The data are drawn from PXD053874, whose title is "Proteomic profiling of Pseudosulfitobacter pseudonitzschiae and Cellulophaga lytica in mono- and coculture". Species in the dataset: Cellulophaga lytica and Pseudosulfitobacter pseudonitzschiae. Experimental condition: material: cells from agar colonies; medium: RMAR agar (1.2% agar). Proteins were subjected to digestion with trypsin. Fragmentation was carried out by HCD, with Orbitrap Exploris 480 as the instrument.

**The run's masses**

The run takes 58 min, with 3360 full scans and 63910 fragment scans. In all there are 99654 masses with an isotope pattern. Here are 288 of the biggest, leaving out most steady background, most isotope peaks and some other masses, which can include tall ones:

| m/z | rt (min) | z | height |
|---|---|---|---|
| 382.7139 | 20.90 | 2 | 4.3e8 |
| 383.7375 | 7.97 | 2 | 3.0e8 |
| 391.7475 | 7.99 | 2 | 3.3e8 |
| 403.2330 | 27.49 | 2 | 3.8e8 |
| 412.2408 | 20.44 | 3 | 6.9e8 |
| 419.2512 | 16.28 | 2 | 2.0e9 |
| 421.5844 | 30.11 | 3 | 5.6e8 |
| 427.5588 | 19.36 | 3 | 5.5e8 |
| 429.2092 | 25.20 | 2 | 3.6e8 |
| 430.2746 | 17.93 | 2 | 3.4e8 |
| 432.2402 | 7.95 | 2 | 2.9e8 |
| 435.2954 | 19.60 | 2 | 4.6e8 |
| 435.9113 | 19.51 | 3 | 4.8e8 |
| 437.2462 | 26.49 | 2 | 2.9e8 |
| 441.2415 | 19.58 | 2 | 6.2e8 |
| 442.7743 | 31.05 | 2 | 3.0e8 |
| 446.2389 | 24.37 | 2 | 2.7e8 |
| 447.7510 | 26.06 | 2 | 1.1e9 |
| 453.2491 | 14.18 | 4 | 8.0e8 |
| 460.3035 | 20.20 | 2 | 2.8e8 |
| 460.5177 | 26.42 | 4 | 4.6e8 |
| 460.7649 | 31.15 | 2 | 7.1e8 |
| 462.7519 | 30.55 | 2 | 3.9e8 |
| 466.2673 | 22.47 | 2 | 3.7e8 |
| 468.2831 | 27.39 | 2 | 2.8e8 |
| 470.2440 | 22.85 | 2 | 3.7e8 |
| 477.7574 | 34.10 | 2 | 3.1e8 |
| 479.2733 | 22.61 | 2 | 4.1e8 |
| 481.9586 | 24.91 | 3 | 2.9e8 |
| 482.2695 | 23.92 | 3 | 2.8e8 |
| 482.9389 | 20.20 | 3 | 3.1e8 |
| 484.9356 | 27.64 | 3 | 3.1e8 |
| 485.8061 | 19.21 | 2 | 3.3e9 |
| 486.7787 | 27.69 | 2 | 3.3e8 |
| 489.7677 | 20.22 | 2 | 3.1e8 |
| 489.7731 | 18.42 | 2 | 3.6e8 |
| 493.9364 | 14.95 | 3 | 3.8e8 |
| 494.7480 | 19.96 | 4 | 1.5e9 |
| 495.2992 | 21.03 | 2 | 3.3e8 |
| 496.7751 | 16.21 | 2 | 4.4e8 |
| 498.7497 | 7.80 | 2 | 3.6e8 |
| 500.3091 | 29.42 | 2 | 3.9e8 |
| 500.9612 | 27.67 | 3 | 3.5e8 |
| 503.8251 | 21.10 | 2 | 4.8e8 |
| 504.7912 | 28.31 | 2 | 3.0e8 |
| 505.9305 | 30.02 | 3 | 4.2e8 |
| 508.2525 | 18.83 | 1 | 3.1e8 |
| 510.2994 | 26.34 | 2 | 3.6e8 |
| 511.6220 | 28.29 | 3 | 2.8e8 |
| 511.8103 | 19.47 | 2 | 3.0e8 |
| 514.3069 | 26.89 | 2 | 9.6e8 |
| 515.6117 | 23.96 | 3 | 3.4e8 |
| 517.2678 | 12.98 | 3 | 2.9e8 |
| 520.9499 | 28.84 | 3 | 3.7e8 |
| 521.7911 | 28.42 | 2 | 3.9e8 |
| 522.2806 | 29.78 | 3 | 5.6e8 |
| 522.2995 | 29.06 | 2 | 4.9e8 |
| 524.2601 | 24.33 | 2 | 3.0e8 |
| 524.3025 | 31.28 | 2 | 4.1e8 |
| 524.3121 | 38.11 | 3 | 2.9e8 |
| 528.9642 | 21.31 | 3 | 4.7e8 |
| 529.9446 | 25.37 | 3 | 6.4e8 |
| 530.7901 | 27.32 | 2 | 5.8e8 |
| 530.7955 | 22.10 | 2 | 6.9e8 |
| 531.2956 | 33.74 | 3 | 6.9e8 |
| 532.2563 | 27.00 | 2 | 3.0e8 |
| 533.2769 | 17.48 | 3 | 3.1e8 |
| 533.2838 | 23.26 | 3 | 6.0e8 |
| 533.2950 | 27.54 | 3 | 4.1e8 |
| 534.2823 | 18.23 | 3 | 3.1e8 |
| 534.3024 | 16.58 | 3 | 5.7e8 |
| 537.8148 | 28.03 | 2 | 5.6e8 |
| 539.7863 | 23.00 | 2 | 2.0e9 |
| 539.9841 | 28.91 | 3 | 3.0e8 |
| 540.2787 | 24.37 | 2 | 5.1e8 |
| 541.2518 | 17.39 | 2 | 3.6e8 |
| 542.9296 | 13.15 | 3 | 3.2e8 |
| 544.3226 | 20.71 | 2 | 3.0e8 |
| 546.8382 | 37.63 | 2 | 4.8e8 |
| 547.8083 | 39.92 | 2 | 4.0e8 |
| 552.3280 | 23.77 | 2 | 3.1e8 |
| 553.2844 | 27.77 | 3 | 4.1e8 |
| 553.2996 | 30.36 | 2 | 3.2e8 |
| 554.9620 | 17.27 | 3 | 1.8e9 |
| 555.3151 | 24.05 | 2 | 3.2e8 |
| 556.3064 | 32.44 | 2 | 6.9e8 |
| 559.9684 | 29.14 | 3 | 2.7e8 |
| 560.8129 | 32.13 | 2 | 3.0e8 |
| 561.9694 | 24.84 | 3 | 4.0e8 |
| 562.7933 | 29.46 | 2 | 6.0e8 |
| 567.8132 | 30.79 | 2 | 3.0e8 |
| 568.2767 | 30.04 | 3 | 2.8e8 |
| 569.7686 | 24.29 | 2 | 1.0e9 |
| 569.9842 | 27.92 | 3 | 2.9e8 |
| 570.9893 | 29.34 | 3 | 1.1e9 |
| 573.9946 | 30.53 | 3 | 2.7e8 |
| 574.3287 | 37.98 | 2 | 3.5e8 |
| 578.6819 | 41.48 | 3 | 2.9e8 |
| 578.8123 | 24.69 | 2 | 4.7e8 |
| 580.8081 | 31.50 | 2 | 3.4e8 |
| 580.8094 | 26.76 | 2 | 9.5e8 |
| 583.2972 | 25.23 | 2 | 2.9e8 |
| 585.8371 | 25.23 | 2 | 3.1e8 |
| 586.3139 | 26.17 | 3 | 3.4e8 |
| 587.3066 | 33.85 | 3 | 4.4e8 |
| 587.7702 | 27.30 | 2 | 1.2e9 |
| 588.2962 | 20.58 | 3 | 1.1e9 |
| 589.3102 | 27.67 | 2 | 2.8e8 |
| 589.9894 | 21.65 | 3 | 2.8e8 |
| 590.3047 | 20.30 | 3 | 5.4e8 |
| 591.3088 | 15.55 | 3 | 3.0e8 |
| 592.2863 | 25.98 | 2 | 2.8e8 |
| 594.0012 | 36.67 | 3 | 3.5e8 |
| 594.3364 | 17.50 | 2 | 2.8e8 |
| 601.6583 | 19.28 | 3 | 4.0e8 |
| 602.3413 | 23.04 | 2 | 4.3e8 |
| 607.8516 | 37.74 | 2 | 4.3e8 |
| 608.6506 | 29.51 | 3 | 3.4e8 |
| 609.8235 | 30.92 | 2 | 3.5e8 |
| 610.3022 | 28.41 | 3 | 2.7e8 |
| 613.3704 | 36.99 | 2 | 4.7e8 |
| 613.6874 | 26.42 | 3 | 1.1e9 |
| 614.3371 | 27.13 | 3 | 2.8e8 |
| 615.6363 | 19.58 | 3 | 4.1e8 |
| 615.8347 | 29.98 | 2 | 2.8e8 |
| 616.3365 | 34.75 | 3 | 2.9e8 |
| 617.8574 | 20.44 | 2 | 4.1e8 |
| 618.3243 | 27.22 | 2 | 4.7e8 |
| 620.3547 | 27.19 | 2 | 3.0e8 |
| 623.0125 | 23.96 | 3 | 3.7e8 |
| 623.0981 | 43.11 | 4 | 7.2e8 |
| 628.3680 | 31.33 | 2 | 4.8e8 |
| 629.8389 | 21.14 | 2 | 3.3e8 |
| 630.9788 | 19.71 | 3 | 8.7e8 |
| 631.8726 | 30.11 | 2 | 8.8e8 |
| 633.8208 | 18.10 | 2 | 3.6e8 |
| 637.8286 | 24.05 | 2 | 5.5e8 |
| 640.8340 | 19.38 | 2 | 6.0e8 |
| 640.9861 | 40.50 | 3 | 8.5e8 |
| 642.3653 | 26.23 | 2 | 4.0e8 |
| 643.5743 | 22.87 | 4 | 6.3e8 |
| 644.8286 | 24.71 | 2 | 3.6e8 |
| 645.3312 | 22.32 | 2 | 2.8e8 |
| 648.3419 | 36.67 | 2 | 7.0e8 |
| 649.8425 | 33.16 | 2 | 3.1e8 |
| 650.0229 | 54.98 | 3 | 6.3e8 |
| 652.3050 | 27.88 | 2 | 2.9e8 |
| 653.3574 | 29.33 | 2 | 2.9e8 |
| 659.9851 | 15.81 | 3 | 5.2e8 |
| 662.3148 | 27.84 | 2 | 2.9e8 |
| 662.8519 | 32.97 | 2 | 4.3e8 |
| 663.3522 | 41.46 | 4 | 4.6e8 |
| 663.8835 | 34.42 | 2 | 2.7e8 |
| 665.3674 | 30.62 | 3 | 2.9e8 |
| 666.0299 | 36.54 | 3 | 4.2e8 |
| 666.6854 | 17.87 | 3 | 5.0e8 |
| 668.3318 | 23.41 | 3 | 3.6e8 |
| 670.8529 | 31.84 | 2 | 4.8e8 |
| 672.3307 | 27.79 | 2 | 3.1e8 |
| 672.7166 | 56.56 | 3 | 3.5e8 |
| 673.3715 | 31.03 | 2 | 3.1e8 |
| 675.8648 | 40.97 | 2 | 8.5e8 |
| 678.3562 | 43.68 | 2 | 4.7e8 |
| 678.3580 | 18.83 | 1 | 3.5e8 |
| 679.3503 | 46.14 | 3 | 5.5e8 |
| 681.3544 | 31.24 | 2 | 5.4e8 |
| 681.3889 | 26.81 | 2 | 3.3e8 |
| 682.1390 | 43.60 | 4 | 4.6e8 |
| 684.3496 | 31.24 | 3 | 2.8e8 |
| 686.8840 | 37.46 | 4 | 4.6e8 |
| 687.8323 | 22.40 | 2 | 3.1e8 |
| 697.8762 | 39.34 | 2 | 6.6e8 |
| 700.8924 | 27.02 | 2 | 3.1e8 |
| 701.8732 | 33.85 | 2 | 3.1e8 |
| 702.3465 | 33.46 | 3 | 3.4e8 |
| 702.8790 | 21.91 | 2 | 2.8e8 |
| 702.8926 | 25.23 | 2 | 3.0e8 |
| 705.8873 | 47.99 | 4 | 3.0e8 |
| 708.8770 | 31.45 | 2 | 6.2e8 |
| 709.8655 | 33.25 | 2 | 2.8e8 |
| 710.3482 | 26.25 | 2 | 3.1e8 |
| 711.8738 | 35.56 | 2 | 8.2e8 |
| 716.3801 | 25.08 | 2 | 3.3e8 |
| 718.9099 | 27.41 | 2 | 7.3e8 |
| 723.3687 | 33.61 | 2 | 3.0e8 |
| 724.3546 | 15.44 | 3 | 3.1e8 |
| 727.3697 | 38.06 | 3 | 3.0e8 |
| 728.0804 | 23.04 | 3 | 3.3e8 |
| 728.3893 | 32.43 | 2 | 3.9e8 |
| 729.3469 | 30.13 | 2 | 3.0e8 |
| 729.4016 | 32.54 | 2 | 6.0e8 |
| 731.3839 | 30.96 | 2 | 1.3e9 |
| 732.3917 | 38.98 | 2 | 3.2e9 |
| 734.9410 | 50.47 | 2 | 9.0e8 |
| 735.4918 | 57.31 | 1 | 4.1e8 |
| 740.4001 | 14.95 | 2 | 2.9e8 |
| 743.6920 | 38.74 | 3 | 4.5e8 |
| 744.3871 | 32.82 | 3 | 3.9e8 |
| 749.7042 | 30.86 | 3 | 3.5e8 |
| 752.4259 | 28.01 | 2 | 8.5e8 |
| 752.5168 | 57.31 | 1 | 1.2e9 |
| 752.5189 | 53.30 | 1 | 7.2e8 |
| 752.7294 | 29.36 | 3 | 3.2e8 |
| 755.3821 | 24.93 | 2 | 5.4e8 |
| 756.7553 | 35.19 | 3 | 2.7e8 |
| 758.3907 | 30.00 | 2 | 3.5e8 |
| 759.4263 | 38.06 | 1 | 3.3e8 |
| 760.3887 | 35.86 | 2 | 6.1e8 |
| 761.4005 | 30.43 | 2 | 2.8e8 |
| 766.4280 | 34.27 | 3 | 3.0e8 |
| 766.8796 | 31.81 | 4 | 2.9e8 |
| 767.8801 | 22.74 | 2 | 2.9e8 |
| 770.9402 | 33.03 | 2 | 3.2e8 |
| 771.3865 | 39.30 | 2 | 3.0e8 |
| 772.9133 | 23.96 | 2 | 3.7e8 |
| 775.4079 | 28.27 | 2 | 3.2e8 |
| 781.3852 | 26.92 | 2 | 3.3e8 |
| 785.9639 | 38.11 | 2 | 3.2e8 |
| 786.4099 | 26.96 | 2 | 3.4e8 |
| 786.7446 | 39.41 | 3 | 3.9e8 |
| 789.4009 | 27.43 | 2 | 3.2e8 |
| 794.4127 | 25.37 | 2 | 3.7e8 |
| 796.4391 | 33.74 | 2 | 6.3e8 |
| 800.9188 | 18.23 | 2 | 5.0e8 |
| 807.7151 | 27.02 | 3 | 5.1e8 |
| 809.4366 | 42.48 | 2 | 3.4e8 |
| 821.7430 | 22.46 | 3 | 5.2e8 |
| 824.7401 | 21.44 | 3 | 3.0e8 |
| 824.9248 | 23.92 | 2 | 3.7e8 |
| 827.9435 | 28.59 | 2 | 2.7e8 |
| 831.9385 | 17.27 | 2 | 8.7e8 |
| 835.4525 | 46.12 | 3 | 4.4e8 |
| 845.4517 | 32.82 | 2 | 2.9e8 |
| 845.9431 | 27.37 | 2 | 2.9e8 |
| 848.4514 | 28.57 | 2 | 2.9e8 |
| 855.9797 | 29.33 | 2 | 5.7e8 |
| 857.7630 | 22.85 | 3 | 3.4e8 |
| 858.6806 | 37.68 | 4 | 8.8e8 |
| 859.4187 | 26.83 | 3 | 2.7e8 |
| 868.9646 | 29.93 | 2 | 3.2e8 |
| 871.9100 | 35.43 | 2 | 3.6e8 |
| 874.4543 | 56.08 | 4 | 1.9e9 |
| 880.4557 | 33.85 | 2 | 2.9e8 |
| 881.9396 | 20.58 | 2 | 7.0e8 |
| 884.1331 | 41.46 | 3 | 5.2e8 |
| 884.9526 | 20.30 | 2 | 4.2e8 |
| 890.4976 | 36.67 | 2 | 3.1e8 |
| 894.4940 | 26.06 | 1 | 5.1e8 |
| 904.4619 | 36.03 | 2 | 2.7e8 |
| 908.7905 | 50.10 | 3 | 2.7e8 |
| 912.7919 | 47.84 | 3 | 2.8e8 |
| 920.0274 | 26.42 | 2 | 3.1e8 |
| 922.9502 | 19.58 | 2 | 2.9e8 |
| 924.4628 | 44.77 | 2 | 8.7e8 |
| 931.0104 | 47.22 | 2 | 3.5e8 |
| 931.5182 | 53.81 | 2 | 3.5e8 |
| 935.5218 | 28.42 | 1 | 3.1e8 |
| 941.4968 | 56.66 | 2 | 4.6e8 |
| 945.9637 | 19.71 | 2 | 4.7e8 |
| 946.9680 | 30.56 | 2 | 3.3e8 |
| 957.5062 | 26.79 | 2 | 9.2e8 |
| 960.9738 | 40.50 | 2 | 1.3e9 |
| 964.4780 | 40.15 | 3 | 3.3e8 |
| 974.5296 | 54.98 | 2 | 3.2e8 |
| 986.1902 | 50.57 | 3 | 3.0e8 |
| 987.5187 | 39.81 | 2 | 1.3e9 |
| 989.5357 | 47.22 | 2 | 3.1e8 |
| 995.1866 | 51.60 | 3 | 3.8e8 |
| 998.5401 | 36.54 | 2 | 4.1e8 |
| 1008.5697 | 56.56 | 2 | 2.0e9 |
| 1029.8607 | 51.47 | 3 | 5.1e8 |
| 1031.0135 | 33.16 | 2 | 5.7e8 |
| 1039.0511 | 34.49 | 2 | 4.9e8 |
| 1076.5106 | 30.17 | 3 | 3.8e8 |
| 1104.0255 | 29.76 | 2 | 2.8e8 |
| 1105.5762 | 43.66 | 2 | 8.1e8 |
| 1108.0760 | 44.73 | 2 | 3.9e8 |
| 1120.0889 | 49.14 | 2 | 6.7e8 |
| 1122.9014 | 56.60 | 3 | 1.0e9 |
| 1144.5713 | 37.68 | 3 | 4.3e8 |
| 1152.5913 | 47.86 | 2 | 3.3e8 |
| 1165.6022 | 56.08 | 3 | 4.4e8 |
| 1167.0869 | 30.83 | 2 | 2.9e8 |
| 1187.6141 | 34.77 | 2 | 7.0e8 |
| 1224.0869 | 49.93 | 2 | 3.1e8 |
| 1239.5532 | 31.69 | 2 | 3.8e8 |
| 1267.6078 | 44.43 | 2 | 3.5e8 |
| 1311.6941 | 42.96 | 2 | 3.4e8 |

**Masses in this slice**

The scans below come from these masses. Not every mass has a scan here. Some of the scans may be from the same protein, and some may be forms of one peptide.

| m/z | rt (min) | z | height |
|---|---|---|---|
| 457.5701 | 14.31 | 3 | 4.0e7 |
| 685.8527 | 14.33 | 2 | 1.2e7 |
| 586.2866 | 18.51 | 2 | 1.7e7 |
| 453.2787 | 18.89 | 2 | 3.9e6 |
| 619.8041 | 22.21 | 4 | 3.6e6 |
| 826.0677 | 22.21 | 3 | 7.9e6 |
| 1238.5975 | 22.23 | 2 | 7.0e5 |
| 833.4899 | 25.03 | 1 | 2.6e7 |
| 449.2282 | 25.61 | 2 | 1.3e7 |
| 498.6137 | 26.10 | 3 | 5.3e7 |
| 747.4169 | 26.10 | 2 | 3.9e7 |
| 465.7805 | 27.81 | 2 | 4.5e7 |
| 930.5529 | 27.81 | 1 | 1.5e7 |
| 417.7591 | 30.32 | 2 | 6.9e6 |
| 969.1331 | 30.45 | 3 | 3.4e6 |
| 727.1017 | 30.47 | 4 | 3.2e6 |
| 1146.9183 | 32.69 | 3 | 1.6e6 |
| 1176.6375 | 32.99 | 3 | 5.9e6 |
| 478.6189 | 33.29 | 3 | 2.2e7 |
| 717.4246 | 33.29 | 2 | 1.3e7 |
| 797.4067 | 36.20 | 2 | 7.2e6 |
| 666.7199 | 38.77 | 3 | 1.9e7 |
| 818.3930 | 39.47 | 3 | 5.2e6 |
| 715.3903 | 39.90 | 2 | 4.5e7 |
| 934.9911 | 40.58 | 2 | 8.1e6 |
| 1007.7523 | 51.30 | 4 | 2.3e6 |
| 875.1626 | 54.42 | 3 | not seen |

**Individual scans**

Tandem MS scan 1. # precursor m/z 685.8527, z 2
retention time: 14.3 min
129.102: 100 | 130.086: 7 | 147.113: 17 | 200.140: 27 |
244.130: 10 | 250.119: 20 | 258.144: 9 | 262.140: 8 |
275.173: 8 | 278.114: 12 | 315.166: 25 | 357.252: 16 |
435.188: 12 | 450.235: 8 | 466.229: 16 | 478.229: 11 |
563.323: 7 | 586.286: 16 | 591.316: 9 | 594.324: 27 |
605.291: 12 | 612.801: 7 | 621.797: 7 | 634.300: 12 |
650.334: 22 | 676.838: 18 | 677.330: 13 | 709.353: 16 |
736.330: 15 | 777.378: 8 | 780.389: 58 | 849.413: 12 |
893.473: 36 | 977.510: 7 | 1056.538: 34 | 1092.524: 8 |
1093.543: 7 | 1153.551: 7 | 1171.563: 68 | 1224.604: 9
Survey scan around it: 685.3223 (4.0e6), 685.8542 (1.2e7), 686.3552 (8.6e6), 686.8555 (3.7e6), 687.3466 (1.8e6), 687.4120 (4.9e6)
Fragment annotation: 147.113 [y1 +K], 262.140 [y2 +D], 466.229 [y4 +GF], 594.324 [y5 +K], 709.353 [y6 +D], 780.389 [y7 +A], 893.473 [y8 +I], 1056.538 [y9 +Y], 1171.563 [y10 +D], 586.286 [y10^2], 650.334 [y11^2 +K], 200.140 [b2 +AK], 315.166 [b3 +D], 478.229 [b4 +Y], 591.316 [b5 +I], 777.378 [b7 +AD], 612.801 [b11^2], 129.102 [y1-H2O], 130.086 [y1-NH3], 244.130 [y2-H2O], 1153.551 [y10-H2O], 450.235 [a4], 563.323 [a5]
Call: AKDYIADKGFDK
Match confidence: almost certain
Next best: n/a
Another precursor seems to contribute: NYDKLMSQDQK (2+), giving 275.173 [y2], 278.114 [b2], 605.291 [y5], 736.330 [y6], 849.413 [y7], 977.510 [y8]

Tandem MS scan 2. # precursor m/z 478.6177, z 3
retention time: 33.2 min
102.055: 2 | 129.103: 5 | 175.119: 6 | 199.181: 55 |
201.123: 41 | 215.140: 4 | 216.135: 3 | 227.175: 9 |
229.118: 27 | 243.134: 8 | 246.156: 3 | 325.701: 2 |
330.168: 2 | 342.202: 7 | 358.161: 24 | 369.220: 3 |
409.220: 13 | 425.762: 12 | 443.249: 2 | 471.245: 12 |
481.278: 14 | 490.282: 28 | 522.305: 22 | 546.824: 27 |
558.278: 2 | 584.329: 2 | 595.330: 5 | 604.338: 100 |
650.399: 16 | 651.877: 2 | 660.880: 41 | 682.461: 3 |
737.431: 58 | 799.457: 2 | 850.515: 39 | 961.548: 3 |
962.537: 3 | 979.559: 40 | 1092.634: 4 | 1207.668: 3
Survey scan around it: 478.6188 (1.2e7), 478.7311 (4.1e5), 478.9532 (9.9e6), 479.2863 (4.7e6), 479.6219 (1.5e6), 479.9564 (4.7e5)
Fragment annotation: 175.119 [y1 +R], 246.156 [y2 +A], 409.220 [y3 +Y], 522.305 [y4 +L], 650.399 [y5 +K], 325.701 [y5^2], 737.431 [y6 +S], 369.220 [y6^2], 850.515 [y7 +L], 425.762 [y7^2], 979.559 [y8 +E], 490.282 [y8^2], 1092.634 [y9 +I], 546.824 [y9^2], 1207.668 [y10 +D], 604.338 [y10^2], 660.880 [y11^2 +I], 227.175 [b2 +II], 342.202 [b3 +D], 584.329 [b5 +IE], 961.548 [y8-H2O], 962.537 [y8-NH3], 481.278 [y8-H2O^2], 595.330 [y10-H2O^2], 651.877 [y11-H2O^2], 199.181 [a2], 201.123 [int LS], 215.140 [int IE-CO], 216.135 [int SK], 229.118 [int ID], 243.134 [int IE], 330.168 [int ELS], 358.161 [int DIE], 443.249 [int IELS], 471.245 [int IDIE], 102.055 [immonium E]
Call: IIDIELSKLYAR
Match confidence: almost certain
Next best: n/a

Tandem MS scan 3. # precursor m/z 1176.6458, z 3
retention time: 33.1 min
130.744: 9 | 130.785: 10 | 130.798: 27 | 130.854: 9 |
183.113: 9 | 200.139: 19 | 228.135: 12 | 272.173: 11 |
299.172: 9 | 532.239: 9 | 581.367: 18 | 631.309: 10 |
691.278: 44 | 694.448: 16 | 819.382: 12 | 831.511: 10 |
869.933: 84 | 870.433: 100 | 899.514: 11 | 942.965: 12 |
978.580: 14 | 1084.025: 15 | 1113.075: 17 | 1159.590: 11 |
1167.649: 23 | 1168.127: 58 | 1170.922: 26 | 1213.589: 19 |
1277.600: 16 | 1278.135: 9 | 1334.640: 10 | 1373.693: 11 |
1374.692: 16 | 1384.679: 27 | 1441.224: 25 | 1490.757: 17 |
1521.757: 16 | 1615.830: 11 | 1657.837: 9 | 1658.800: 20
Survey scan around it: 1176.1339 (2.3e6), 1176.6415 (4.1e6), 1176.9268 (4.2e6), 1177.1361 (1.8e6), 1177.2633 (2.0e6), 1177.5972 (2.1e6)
Fragment annotation: nothing assigned
Call: unknown
A peptide near this m/z would explain some peaks: KPIEIIHFSTGNDAALMLQPR (2+), giving 272.173 [y2], 581.367 [b5], 694.448 [b6], 831.511 [b7], 899.514 [y8], 978.580 [b8], 1373.693 [y13]

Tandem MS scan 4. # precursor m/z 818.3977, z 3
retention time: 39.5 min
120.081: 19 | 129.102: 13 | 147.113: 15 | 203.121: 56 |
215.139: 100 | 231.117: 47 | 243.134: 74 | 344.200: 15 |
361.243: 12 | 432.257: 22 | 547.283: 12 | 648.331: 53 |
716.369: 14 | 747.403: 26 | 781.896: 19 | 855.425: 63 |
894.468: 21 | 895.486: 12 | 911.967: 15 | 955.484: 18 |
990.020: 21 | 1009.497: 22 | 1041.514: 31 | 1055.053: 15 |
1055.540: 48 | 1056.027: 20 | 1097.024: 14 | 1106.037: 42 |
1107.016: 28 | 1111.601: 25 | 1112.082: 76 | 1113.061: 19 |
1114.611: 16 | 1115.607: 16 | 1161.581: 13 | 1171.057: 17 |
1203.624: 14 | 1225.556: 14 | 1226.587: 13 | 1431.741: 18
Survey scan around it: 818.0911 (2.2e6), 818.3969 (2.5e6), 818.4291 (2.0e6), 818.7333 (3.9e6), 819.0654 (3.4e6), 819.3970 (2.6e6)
Fragment annotation: 147.113 [y1 +K], 361.243 [y3 +TI], 1203.624 [y10], 1431.741 [y12 +DL], 716.369 [y12^2], 781.896 [y13^2 +M], 855.425 [y14^2 +F], 911.967 [y15^2 +I], 955.484 [y16^2 +S], 1041.514 [y18^2 +GD], 1106.037 [y19^2 +E], 243.134 [b2 +LE], 129.102 [y1-H2O], 1097.024 [y19-H2O^2], 215.139 [a2], 120.081 [immonium F]
Call: LEEGDSIFMDLNDEKNELTIK
Match confidence: almost certain
Next best: n/a
Another precursor seems to contribute: MVLMSSRPIVLSEDFVTDSAVR (3+), giving 231.117 [b2], 344.200 [b3], 432.257 [y4], 547.283 [y5], 648.331 [y6], 747.403 [y7], 894.468 [y8], 1009.497 [y9], 1114.611 [b10]

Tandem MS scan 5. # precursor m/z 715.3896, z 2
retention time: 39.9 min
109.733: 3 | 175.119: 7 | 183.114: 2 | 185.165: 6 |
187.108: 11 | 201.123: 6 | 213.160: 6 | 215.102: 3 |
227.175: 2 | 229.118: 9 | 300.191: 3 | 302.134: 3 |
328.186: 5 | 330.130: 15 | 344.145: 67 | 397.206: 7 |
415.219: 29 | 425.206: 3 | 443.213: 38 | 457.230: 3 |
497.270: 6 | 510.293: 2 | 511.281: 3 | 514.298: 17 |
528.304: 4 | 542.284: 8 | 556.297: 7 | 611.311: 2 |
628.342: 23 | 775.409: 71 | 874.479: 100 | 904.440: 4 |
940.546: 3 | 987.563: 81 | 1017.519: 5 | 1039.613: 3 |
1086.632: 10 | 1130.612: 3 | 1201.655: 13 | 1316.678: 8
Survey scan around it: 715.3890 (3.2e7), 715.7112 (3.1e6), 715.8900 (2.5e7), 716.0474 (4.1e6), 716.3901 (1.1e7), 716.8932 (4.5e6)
Fragment annotation: 175.119 [y1 +R], 514.298 [y4 +PLE], 628.342 [y5 +N], 775.409 [y6 +F], 874.479 [y7 +V], 987.563 [y8 +I], 1086.632 [y9 +V], 1201.655 [y10 +D], 1316.678 [y11 +D], 229.118 [b2 +ID], 344.145 [b3 +D], 443.213 [b4 +V], 556.297 [b5 +I], 497.270 [y4-NH3], 611.311 [y5-NH3], 425.206 [b4-H2O], 201.123 [a2], 415.219 [a4], 528.304 [a5], 185.165 [int VI-CO], 187.108 [int DV-CO], 213.160 [int VI], 215.102 [int DV], 328.186 [int DVI], 330.130 [int DDV]
Call: IDDVIVFNPLER
Match confidence: almost certain
Next best: n/a

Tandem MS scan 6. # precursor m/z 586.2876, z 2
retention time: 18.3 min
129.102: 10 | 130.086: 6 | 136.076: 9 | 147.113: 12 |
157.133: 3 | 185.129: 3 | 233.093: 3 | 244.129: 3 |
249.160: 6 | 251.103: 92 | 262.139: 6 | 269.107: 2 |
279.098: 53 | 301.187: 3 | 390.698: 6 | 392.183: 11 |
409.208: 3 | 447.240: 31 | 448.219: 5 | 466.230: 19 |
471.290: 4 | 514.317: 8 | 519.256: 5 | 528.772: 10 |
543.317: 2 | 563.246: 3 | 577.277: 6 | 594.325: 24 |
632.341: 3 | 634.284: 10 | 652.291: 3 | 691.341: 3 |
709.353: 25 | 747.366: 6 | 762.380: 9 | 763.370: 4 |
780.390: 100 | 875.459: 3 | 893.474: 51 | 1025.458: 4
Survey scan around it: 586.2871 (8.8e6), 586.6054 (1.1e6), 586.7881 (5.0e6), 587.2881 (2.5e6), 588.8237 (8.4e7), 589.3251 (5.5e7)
Compared with scan 1, this peptide measures about 199.13 Da lighter. Recurring here: that scan's y1, y2, y4, y5, y6, y7 and y8. Moved by the same mass: scan 1's b4 to 279.098 (b2 here), b5 to 392.183 (b3 here).
Fragment annotation: 147.113 [y1 +K], 262.139 [y2 +D], 409.208 [y3 +F], 466.230 [y4 +G], 594.325 [y5 +K], 709.353 [y6 +D], 780.390 [y7 +A], 390.698 [y7^2], 893.474 [y8 +I], 447.240 [y8^2], 528.772 [y9^2 +Y], 279.098 [b2 +DY], 392.183 [b3 +I], 763.370 [b7], 1025.458 [b9 +FD], 129.102 [y1-H2O], 130.086 [y1-NH3], 244.129 [y2-H2O], 448.219 [y4-H2O], 691.341 [y6-H2O], 762.380 [y7-H2O], 875.459 [y8-H2O], 251.103 [a2], 577.277 [p-H2O^2], 157.133 [int IA-CO], 185.129 [int IA], 136.076 [immonium Y]
Call: DYIADKGFDK
Match confidence: almost certain
Next best: n/a

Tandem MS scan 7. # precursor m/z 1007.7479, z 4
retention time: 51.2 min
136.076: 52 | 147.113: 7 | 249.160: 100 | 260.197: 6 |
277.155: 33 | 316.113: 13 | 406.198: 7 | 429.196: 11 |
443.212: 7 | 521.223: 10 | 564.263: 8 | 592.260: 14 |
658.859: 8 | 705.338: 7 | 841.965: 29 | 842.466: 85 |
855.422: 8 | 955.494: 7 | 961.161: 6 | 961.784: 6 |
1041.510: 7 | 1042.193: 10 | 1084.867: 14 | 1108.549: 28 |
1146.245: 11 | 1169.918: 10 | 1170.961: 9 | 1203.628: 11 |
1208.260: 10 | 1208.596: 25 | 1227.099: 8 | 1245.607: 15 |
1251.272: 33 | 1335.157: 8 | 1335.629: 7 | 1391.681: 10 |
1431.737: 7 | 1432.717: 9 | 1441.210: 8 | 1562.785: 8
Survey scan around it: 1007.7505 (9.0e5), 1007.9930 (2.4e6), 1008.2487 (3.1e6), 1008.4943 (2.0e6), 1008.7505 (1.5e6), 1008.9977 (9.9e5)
Against scan 4, this peptide measures about 1574.79 Da heavier. Shared peaks include scan 4's y1, y10, y12, y14^2, y16^2 and y18^2.
Fragment annotation: 147.113 [y1 +K], 260.197 [y2 +I], 1203.628 [y10], 658.859 [y11^2 +L], 1431.737 [y12 +D], 1562.785 [y13 +M], 855.422 [y14^2 +F], 955.494 [y16^2 +SI], 1041.510 [y18^2 +GD], 1227.099 [y21^2 +LEE], 1391.681 [y24^2 +NSK], 1441.210 [y25^2 +V], 961.161 [y25^3], 1084.867 [y28^3 +EEI], 1108.549 [y29^3 +A], 1146.245 [y30^3 +L], 1169.918 [y31^3 +A], 1208.260 [y32^3 +D], 1251.272 [y33^3 +E], 277.155 [b2 +YI], 406.198 [b3 +E], 521.223 [b4 +D], 592.260 [b5 +A], 705.338 [b6 +L], 1432.717 [y25-NH3^2], 249.160 [a2], 564.263 [a5], 316.113 [int EDA], 429.196 [int IEDA], 443.212 [int LAEE], 136.076 [immonium Y], 1208.596 [y32^3 M+1]
Call: YIEDALAEEIVNSKLEEGDSIFMDLNDEKNELTIK
Match confidence: almost certain
Next best: n/a

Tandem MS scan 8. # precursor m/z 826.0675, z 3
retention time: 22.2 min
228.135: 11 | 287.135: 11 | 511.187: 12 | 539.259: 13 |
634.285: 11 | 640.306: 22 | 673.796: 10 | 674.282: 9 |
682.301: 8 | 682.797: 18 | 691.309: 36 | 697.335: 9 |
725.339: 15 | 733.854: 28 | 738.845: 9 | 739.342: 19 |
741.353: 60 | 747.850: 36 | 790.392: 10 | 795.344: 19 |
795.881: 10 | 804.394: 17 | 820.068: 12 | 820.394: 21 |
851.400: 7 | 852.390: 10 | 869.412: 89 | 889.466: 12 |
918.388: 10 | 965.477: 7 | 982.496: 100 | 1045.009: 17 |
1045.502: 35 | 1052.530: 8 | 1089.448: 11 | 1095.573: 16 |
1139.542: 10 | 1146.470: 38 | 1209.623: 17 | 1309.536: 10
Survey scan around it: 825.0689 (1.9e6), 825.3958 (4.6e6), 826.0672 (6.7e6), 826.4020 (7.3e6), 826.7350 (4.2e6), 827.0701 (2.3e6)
Fragment annotation: 539.259 [y4], 640.306 [y5 +T], 741.353 [y6 +T], 869.412 [y7 +Q], 982.496 [y8 +L], 1095.573 [y9 +I], 1209.623 [y10 +N], 511.187 [b6], 795.344 [b9 +NGL], 634.285 [b13^2], 691.309 [b14^2 +N], 747.850 [b15^2 +I], 804.394 [b16^2 +L], 851.400 [y7-H2O], 852.390 [y7-NH3], 965.477 [y8-NH3], 889.466 [y15-NH3^2], 682.301 [b14-H2O^2], 682.797 [b14-NH3^2], 738.845 [b15-H2O^2], 739.342 [b15-NH3^2], 795.881 [b16-NH3^2], 820.068 [p-H2O^3], 820.394 [p-NH3^3], 228.135 [int NI]
Call: GSDGGHNGLKDTQNILQTTSYNR
Match confidence: highly likely
Next best: n/a

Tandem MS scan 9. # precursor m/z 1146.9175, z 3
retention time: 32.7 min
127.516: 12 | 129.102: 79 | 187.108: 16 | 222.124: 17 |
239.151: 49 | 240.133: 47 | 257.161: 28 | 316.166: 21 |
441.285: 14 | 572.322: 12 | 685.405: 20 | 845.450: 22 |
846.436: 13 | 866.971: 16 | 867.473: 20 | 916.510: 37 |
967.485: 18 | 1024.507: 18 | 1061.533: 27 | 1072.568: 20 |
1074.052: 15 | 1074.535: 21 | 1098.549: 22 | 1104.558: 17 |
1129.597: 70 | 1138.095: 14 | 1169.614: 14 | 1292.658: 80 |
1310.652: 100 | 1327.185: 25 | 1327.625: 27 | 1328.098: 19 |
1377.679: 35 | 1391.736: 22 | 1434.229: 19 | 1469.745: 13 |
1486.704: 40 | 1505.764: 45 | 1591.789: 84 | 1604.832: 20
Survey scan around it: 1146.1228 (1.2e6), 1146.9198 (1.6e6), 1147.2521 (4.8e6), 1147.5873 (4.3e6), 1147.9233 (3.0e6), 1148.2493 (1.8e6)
Fragment annotation: nothing assigned
Call: unassigned

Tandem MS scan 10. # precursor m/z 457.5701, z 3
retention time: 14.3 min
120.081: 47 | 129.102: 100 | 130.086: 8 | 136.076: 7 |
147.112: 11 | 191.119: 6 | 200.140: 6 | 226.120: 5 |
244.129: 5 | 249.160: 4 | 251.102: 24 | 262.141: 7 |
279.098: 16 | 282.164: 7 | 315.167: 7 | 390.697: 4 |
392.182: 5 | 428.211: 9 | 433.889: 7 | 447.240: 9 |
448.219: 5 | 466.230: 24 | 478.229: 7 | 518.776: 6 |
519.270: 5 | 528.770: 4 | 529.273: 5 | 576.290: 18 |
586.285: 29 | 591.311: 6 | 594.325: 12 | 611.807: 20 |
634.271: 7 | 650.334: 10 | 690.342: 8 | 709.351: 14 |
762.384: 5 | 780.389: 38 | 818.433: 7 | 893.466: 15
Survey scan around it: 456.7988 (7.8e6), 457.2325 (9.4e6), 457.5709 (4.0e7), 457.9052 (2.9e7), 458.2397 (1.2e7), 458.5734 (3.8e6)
Same neutral mass as scan 1, in a different charge state and at about the same time. The peaks in common include that scan's y2, y4, y5, y6, y7, y8, y10^2 and y11^2.
Fragment annotation: 147.112 [y1 +K], 262.141 [y2 +D], 466.230 [y4 +GF], 594.325 [y5 +K], 709.351 [y6 +D], 780.389 [y7 +A], 390.697 [y7^2], 893.466 [y8 +I], 447.240 [y8^2], 528.770 [y9^2 +Y], 586.285 [y10^2 +D], 650.334 [y11^2 +K], 433.889 [y11^3], 200.140 [b2 +AK], 315.167 [b3 +D], 478.229 [b4 +Y], 591.311 [b5 +I], 129.102 [y1-H2O], 130.086 [y1-NH3], 244.129 [y2-H2O], 392.182 [y3-NH3], 448.219 [y4-H2O], 762.384 [y7-H2O], 251.102 [int DY-CO], 279.098 [int DY], 120.081 [immonium F], 136.076 [immonium Y], 529.273 [y9^2 M+1]
Call: AKDYIADKGFDK
Match confidence: almost certain
Next best: n/a

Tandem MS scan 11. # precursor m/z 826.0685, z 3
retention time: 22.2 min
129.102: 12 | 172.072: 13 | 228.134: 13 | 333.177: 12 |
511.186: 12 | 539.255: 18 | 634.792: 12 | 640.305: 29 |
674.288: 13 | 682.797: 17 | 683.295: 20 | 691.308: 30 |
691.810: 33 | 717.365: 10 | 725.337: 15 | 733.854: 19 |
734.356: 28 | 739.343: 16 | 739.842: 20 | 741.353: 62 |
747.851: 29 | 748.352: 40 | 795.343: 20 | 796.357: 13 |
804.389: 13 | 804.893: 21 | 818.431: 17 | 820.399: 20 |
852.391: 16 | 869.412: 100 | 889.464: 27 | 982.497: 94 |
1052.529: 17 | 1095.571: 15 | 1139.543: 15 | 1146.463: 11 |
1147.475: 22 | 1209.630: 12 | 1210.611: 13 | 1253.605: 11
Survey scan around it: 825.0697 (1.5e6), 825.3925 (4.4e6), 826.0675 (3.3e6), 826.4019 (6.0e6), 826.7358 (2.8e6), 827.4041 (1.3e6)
Same precursor as scan 8 and at about the same time. Shared peaks include scan 8's b16^2, y4, y5, y6, y7, y8, y9 and y10.
Fragment annotation: 539.255 [y4], 640.305 [y5 +T], 741.353 [y6 +T], 869.412 [y7 +Q], 982.497 [y8 +L], 1095.571 [y9 +I], 1209.630 [y10 +N], 511.186 [b6], 795.343 [b9 +NGL], 691.308 [b14^2], 747.851 [b15^2 +I], 804.389 [b16^2 +L], 852.391 [y7-NH3], 889.464 [y15-NH3^2], 682.797 [b14-NH3^2], 739.343 [b15-NH3^2], 820.399 [p-NH3^3], 172.072 [int NG], 228.134 [int NI], 683.295 [b14-NH3^2 M+1], 691.810 [b14^2 M+1], 739.842 [b15-NH3^2 M+1], 748.352 [b15^2 M+1], 804.893 [b16^2 M+1]
Call: GSDGGHNGLKDTQNILQTTSYNR
Match confidence: highly likely
Next best: n/a

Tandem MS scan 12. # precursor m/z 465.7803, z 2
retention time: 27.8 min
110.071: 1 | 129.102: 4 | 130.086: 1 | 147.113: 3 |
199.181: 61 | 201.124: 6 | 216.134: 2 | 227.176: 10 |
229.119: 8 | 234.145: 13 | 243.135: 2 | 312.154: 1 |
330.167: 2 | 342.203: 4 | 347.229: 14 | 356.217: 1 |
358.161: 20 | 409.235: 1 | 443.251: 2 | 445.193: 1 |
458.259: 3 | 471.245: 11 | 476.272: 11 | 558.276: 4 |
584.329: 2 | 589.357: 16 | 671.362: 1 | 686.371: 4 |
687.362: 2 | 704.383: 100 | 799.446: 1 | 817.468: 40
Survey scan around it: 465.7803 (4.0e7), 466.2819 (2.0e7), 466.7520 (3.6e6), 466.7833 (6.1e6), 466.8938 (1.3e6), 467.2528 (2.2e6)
Compared with scan 2, this peptide measures about 503.29 Da lighter. Shared peaks include scan 2's b2, b3 and b5. Shifted by that mass: scan 2's y5 to 147.113 (y1 here), y6 to 234.145 (y2 here), y7 to 347.229 (y3 here), y8 to 476.272 (y4 here), y9 to 589.357 (y5 here).
Fragment annotation: 147.113 [y1 +K], 234.145 [y2 +S], 347.229 [y3 +L], 476.272 [y4 +E], 589.357 [y5 +I], 704.383 [y6 +D], 817.468 [y7 +I], 409.235 [y7^2], 227.176 [b2 +II], 342.203 [b3 +D], 584.329 [b5 +IE], 129.102 [y1-H2O], 130.086 [y1-NH3], 216.134 [y2-H2O], 458.259 [y4-H2O], 686.371 [y6-H2O], 687.362 [y6-NH3], 199.181 [a2], 201.124 [int LS], 229.119 [int ID], 243.135 [int IE], 312.154 [int ELS-H2O], 330.167 [int ELS], 356.217 [int IEL], 358.161 [int DIE], 443.251 [int IELS], 471.245 [int IDIE]
Call: IIDIELSK
Match confidence: almost certain
Next best: n/a

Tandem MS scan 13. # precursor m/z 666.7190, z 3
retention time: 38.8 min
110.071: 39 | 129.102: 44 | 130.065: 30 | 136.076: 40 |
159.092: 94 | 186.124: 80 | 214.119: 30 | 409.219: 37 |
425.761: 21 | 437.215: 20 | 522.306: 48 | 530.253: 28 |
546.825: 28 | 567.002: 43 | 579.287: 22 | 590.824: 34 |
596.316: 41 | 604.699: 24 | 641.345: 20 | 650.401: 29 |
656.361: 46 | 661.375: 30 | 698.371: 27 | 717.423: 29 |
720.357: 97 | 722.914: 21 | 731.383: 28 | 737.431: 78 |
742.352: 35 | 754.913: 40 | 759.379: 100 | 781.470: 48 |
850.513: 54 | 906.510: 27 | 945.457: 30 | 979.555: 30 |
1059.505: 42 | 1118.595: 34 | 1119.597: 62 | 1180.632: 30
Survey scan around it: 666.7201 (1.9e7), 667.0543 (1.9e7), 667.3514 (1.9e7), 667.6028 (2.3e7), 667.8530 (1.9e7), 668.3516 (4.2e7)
Against scan 2, this peptide measures about 564.30 Da heavier. Shared peaks include scan 2's y3, y4, y5, y6, y7, y7^2, y8 and y9^2. Moved by the same mass: that scan's b3 to 906.510 (b8 here).
Fragment annotation: 409.219 [y3 +YAR], 522.306 [y4 +L], 650.401 [y5 +K], 737.431 [y6 +S], 850.513 [y7 +L], 425.761 [y7^2], 979.555 [y8 +E], 546.825 [y9^2 +I], 717.423 [y12^2 +IID], 781.470 [y13^2 +K], 567.002 [y14^3 +H], 604.699 [y15^3 +I], 437.215 [b4], 906.510 [b8], 110.071 [immonium H], 136.076 [immonium Y]
Call: ADIHKIIDIELSKLYAR
Match confidence: almost certain
Next best: n/a

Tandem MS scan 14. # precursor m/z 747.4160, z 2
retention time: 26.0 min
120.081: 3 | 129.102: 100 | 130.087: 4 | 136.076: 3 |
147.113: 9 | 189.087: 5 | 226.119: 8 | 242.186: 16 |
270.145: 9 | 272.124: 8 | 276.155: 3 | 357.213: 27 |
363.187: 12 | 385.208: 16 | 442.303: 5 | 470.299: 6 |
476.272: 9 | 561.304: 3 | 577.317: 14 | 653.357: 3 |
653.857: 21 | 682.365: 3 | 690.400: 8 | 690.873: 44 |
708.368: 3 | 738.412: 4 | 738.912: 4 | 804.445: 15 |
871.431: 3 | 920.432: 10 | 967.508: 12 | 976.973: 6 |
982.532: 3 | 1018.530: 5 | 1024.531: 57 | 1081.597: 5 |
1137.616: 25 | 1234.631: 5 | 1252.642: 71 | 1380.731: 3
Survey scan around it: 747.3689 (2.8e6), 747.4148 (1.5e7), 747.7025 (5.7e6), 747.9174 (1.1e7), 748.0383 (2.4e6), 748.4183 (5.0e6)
Fragment annotation: 147.113 [y1 +K], 276.155 [y2 +E], 363.187 [y3 +S], 476.272 [y4 +L], 577.317 [y5 +T], 690.400 [y6 +L], 804.445 [y7 +N], 967.508 [y8 +Y], 1024.531 [y9 +G], 1137.616 [y10 +I], 1252.642 [y11 +D], 1380.731 [y12 +K], 690.873 [y12^2], 242.186 [b2 +IK], 357.213 [b3 +D], 470.299 [b4 +I], 129.102 [y1-H2O], 130.087 [y1-NH3], 1234.631 [y11-H2O], 682.365 [y12-NH3^2], 442.303 [a4], 738.412 [p-H2O^2], 136.076 [immonium Y], 738.912 [p-H2O^2 M+1]
Call: IKDIGYNLTLSEK
Match confidence: almost certain
Next best: n/a

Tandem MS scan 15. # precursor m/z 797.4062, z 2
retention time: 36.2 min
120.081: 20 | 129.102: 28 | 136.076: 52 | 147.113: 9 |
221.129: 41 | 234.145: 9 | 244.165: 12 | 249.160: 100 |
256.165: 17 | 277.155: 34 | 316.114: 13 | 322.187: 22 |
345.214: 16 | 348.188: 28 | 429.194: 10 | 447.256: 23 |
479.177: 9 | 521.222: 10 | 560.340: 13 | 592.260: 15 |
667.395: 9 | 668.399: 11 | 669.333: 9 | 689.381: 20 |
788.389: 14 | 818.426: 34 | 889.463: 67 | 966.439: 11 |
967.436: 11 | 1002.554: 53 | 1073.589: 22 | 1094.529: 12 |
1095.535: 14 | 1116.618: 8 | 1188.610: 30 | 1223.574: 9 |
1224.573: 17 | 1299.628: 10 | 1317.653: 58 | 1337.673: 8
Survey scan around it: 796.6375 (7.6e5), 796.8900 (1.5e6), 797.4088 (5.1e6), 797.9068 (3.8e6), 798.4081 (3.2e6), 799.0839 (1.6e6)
Relative to scan 7, this peptide measures about 2434.16 Da lighter. Shared peaks include scan 7's b2, b4, b5 and y1.
Fragment annotation: 147.113 [y1 +K], 234.145 [y2 +S], 348.188 [y3 +N], 447.256 [y4 +V], 560.340 [y5 +I], 689.381 [y6 +E], 818.426 [y7 +E], 889.463 [y8 +A], 1002.554 [y9 +L], 1073.589 [y10 +A], 1188.610 [y11 +D], 1317.653 [y12 +E], 277.155 [b2 +YI], 521.222 [b4 +ED], 592.260 [b5 +A], 129.102 [y1-H2O], 249.160 [a2], 256.165 [int ALA], 316.114 [int EDA], 136.076 [immonium Y]
Call: YIEDALAEEIVNSK
Match confidence: almost certain
Next best: n/a

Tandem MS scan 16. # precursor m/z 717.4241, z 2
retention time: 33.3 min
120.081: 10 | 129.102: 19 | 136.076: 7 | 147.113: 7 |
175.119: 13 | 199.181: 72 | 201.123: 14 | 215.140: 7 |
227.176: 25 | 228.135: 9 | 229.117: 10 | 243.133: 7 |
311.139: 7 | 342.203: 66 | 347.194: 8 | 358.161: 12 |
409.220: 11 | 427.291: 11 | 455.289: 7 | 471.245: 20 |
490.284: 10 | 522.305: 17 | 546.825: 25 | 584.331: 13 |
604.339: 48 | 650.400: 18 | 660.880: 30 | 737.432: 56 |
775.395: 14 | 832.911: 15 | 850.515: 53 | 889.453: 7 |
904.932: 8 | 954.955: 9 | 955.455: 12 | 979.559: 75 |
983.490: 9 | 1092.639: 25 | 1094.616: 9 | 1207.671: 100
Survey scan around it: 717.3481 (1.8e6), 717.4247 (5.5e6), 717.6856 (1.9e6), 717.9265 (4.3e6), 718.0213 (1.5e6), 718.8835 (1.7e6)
The same neutral mass as scan 2, in a different charge state and at about the same time. Recurring here: scan 2's y7, y8, y8^2, y9, y9^2, y10, y10^2 and y11^2.
Fragment annotation: 175.119 [y1 +R], 409.220 [y3 +YA], 522.305 [y4 +L], 650.400 [y5 +K], 737.432 [y6 +S], 850.515 [y7 +L], 979.559 [y8 +E], 490.284 [y8^2], 1092.639 [y9 +I], 546.825 [y9^2], 1207.671 [y10 +D], 604.339 [y10^2], 660.880 [y11^2 +I], 227.176 [b2 +II], 342.203 [b3 +D], 455.289 [b4 +I], 584.331 [b5 +E], 199.181 [a2], 427.291 [a4], 201.123 [int LS], 215.140 [int IE-CO], 229.117 [int ID], 243.133 [int IE], 358.161 [int DIE], 471.245 [int IDIE], 136.076 [immonium Y]
Call: IIDIELSKLYAR
Match confidence: almost certain
Next best: n/a

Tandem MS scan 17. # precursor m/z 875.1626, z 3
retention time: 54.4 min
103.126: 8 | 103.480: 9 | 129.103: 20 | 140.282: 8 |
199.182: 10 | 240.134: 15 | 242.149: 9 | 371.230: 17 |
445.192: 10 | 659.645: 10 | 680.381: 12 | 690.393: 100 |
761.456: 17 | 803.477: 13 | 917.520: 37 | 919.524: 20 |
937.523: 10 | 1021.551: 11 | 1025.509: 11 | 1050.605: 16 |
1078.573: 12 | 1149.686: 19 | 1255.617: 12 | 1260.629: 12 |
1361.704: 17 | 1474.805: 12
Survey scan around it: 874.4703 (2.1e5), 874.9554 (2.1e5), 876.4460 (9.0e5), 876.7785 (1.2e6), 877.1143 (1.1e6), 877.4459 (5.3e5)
Fragment annotation: 690.393 [y6], 803.477 [y7 +L], 917.520 [y8 +N], 1361.704 [y12], 371.230 [b3 +EKI], 1149.686 [b10], 240.134 [b2-H2O], 919.524 [b8-H2O], 445.192 [int ITDD]
Call: EKIPLENLLVITDDINLPFGTIR
Match confidence: highly likely
Next best: n/a

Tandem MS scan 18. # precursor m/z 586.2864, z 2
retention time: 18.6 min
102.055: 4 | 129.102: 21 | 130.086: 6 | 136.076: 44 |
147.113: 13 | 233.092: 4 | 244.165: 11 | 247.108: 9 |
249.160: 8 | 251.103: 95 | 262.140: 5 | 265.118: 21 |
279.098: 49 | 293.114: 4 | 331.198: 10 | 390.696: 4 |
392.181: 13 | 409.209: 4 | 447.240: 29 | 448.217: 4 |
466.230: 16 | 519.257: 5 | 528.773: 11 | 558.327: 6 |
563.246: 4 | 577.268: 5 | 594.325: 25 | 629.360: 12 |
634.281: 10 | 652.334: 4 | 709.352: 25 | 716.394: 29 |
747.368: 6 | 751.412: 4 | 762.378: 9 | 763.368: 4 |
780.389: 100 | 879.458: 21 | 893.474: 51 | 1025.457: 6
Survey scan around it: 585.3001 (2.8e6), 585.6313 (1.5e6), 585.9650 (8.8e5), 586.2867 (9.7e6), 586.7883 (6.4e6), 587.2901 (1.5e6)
The same precursor as scan 6 and at about the same time. Recurring here: that scan's y4, y5, y6, y7, y7^2, y8, y8^2 and y9^2.
Fragment annotation: 147.113 [y1 +K], 262.140 [y2 +D], 409.209 [y3 +F], 466.230 [y4 +G], 594.325 [y5 +K], 709.352 [y6 +D], 780.389 [y7 +A], 390.696 [y7^2], 893.474 [y8 +I], 447.240 [y8^2], 528.773 [y9^2 +Y], 279.098 [b2 +DY], 392.181 [b3 +I], 763.368 [b7], 1025.457 [b9 +FD], 129.102 [y1-H2O], 130.086 [y1-NH3], 448.217 [y4-H2O], 762.378 [y7-H2O], 251.103 [a2], 136.076 [immonium Y]
Call: DYIADKGFDK
Match confidence: almost certain
Next best: n/a
Another precursor seems to contribute: EYYSANISPK (2+), giving 244.165 [y2], 293.114 [b2], 331.198 [y3], 558.327 [y5], 629.360 [y6], 716.394 [y7], 879.458 [y8]

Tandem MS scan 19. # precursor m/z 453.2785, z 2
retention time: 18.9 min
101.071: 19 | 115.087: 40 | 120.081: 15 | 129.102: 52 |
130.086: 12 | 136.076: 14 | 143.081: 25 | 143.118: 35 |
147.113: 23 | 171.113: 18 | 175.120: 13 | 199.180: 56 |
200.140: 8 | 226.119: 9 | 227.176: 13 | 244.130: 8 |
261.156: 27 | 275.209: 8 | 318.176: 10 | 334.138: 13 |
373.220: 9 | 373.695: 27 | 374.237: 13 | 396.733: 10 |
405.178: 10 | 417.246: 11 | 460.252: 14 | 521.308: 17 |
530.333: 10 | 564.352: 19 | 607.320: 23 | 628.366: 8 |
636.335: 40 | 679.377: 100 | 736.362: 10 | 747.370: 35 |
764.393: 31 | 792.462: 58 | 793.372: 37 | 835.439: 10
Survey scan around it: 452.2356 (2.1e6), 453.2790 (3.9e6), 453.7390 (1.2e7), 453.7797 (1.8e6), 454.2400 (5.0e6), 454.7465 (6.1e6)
Fragment annotation: 147.113 [y1 +K], 275.209 [y2 +K], 564.352 [y5 +AFA], 679.377 [y6 +D], 792.462 [y7 +L], 396.733 [y7^2], 227.176 [b2 +IL], 129.102 [y1-H2O], 130.086 [y1-NH3], 199.180 [a2], 334.138 [int DAF], 405.178 [int DAFA], 120.081 [immonium F]
Call: ILDAFAKK
Match confidence: almost certain
Next best: n/a
Another precursor seems to contribute: LGEFSPTR (2+), giving 171.113 [b2], 175.120 [y1], 373.220 [y3], 460.252 [y4], 607.320 [y5], 736.362 [y6]

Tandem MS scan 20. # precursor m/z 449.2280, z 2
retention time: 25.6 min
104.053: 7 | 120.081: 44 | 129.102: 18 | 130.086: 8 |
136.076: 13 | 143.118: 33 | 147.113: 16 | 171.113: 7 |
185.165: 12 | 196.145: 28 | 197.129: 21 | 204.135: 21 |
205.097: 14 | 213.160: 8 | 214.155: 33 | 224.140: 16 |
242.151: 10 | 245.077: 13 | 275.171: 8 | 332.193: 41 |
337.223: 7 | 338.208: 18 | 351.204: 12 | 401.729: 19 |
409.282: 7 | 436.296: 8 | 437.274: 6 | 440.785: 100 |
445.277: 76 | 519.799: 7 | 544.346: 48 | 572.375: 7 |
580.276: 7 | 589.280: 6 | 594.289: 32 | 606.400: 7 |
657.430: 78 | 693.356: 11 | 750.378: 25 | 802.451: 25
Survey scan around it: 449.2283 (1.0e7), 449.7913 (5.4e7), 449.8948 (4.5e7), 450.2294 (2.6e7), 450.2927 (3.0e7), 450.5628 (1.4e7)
Fragment annotation: 147.113 [y1 +K], 204.135 [y2 +G], 351.204 [y3 +F], 594.289 [y6 +GAD], 693.356 [y7 +V], 750.378 [y8 +G], 205.097 [b2 +FG], 129.102 [y1-H2O], 130.086 [y1-NH3], 120.081 [immonium F]
Call: FGVGADFGK
Match confidence: almost certain
Next best: n/a
Another precursor seems to contribute: QILVLGAGK (2+), giving 242.151 [b2], 275.171 [y3], 332.193 [y4], 445.277 [y5], 544.346 [y6], 657.430 [y7]

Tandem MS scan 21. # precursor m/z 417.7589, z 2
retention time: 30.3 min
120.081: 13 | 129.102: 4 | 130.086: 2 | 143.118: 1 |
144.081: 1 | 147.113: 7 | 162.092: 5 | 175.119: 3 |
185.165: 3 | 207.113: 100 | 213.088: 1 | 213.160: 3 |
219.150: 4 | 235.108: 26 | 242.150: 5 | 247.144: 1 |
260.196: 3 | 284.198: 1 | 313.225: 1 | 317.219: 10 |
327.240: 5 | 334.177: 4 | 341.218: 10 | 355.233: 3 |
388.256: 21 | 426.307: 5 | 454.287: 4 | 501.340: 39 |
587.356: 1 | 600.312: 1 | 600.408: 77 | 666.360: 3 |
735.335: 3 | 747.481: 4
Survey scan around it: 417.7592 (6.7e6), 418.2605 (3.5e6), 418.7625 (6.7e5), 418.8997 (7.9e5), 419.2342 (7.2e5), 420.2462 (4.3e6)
Fragment annotation: 147.113 [y1 +K], 260.196 [y2 +I], 317.219 [y3 +G], 388.256 [y4 +A], 501.340 [y5 +L], 600.408 [y6 +V], 747.481 [y7 +F], 235.108 [b2 +SF], 334.177 [b3 +V], 129.102 [y1-H2O], 130.086 [y1-NH3], 207.113 [a2], 185.165 [int VL-CO], 213.160 [int VL], 219.150 [int FV-CO], 242.150 [int LAG], 247.144 [int FV], 284.198 [int VLA], 341.218 [int VLAG], 355.233 [int LAGI], 120.081 [immonium F]
Call: SFVLAGIK
Match confidence: almost certain
Next best: n/a

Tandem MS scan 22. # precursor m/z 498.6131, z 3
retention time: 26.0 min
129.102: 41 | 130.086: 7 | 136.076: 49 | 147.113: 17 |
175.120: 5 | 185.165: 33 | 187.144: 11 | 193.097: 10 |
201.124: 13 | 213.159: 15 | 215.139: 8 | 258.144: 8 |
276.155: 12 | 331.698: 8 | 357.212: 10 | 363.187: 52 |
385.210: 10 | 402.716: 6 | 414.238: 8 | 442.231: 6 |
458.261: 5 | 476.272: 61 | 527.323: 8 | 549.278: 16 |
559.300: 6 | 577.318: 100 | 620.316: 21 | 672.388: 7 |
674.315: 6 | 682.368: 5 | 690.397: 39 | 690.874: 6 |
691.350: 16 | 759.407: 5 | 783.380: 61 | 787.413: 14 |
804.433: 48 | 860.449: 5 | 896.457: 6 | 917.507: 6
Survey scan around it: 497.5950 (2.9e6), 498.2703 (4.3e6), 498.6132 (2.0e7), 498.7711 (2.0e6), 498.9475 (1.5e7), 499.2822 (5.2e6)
Same neutral mass as scan 14, in a different charge state and at about the same time. Shared peaks include scan 14's b3, y1, y2, y3, y4, y5, y6 and y12^2.
Fragment annotation: 147.113 [y1 +K], 276.155 [y2 +E], 363.187 [y3 +S], 476.272 [y4 +L], 577.318 [y5 +T], 690.397 [y6 +L], 690.874 [y12^2], 357.212 [b3 +IKD], 527.323 [b5 +IG], 402.716 [b7^2 +YN], 917.507 [b8 +L], 129.102 [y1-H2O], 130.086 [y1-NH3], 258.144 [y2-H2O], 458.261 [y4-H2O], 672.388 [y6-H2O], 187.144 [int LT-CO], 201.124 [int LS], 215.139 [int LT], 136.076 [immonium Y]
Call: IKDIGYNLTLSEK
Match confidence: almost certain
Next best: n/a

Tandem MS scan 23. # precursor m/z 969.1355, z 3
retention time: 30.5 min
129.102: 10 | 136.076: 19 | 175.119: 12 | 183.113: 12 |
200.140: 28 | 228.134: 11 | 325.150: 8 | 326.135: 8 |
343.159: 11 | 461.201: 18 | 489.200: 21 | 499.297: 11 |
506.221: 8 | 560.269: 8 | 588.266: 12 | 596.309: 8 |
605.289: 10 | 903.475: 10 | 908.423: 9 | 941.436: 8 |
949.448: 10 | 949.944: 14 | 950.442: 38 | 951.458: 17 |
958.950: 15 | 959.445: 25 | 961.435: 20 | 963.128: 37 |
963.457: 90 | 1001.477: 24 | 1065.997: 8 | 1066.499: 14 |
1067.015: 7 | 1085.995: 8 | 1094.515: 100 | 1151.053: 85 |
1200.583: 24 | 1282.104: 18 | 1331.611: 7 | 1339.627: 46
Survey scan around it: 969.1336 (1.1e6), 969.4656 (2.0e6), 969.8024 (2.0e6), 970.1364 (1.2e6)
Fragment annotation: 175.119 [y1 +R], 908.423 [y14^2], 1001.477 [y15^2 +W], 1065.997 [y16^2 +E], 1094.515 [y17^2 +G], 1151.053 [y18^2 +L], 1200.583 [y19^2 +V], 1282.104 [y20^2 +Y], 1339.627 [y21^2 +D], 228.134 [b2 +QV], 343.159 [b3 +D], 506.221 [b4 +Y], 605.289 [b5 +V], 1085.995 [y17-NH3^2], 325.150 [b3-H2O], 326.135 [b3-NH3], 489.200 [b4-NH3], 588.266 [b5-NH3], 200.140 [a2], 963.128 [p-H2O^3], 963.457 [p-NH3^3], 136.076 [immonium Y], 1066.499 [y16^2 M+1]
Call: QVDYVLGEWNQEEQEKMPERLER
Match confidence: highly likely
Next best: n/a

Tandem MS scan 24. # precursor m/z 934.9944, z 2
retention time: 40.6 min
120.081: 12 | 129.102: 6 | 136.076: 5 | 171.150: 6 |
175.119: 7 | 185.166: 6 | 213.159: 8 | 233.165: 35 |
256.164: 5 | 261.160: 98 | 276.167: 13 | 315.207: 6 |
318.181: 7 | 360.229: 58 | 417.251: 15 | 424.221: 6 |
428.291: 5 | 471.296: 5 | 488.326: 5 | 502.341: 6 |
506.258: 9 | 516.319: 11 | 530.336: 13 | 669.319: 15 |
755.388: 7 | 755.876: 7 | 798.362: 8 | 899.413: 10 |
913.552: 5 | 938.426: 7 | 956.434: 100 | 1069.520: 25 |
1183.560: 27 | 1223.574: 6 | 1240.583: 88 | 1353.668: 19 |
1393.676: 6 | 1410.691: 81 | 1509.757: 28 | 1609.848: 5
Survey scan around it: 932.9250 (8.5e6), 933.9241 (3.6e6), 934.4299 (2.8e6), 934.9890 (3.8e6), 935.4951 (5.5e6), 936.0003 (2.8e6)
Fragment annotation: 175.119 [y1 +R], 276.167 [y2 +T], 506.258 [y4 +TE], 669.319 [y5 +Y], 798.362 [y6 +E], 899.413 [y7 +T], 956.434 [y8 +G], 1069.520 [y9 +I], 1183.560 [y10 +N], 1240.583 [y11 +G], 1353.668 [y12 +L], 1410.691 [y13 +G], 1509.757 [y14 +V], 755.388 [y14^2], 261.160 [b2 +FL], 360.229 [b3 +V], 516.319 [b5 +VG], 913.552 [b9], 938.426 [y8-H2O], 233.165 [a2], 488.326 [a5], 185.166 [int LV-CO], 213.159 [int LV], 256.164 [int VVG], 120.081 [immonium F], 136.076 [immonium Y]
Call: FLVVGLGNIGTEYTETR
Match confidence: almost certain
Next best: n/a

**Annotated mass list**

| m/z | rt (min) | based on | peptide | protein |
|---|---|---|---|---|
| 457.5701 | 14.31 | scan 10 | AKDYIADKGFDK | ATPase AAA-2 domain protein (F0RHG4) |
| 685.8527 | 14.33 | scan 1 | AKDYIADKGFDK | ATPase AAA-2 domain protein (F0RHG4) |
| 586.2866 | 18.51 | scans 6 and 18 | DYIADKGFDK | ATPase AAA-2 domain protein (F0RHG4) |
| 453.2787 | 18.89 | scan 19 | ILDAFAKK | pth |
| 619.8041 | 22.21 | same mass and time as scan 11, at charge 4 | GSDGGHNGLKDTQNILQTTSYNR | pth |
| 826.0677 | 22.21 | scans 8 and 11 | GSDGGHNGLKDTQNILQTTSYNR | pth |
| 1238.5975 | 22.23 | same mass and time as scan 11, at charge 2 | GSDGGHNGLKDTQNILQTTSYNR | pth |
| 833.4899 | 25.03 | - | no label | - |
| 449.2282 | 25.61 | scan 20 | FGVGADFGK | pth |
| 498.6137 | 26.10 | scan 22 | IKDIGYNLTLSEK | ATPase AAA-2 domain protein (F0RHG4) |
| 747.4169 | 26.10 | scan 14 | IKDIGYNLTLSEK | ATPase AAA-2 domain protein (F0RHG4) |
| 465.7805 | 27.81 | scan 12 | IIDIELSK | ATPase AAA-2 domain protein (F0RHG4) |
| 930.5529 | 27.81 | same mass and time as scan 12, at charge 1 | IIDIELSK | ATPase AAA-2 domain protein (F0RHG4) |
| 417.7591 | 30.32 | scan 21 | SFVLAGIK | pth |
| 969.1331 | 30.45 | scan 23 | QVDYVLGEWNQEEQEKMPERLER | pth |
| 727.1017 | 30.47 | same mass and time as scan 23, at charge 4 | QVDYVLGEWNQEEQEKMPERLER | pth |
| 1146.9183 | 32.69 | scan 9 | no label | - |
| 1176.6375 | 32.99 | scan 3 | no label | - |
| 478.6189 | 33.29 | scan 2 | IIDIELSKLYAR | ATPase AAA-2 domain protein (F0RHG4) |
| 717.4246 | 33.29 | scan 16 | IIDIELSKLYAR | ATPase AAA-2 domain protein (F0RHG4) |
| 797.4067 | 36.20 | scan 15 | YIEDALAEEIVNSK | ATPase AAA-2 domain protein (F0RHG4) |
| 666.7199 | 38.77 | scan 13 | ADIHKIIDIELSKLYAR | ATPase AAA-2 domain protein (F0RHG4) |
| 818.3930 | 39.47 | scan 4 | LEEGDSIFMDLNDEKNELTIK | ATPase AAA-2 domain protein (F0RHG4) |
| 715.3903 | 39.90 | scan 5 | IDDVIVFNPLER | ATPase AAA-2 domain protein (F0RHG4) |
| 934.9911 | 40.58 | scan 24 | FLVVGLGNIGTEYTETR | pth |
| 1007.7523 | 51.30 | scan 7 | YIEDALAEEIVNSKLEEGDSIFMDLNDEKNELTIK | ATPase AAA-2 domain protein (F0RHG4) |
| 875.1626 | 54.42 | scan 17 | EKIPLENLLVITDDINLPFGTIR | pth |

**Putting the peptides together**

- Scans 1, 2, 4, 5, 6, 7, 10, 12, 13, 14, 15, 16, 18 and 22: 10 peptides of ATPase AAA-2 domain protein (Celly_2413, F0RHG4). These scans cover residues 739-792 and 806-840 of its 850 residues.
- Scans 8, 11, 17, 19, 20, 21, 23 and 24: 7 peptides of Peptidyl-tRNA hydrolase (pth, F0RBH3). These scans cover residues 45-61, 68-75, 121-143, 148-170, 173-181, 184-206 and 213-220 of its 229 residues.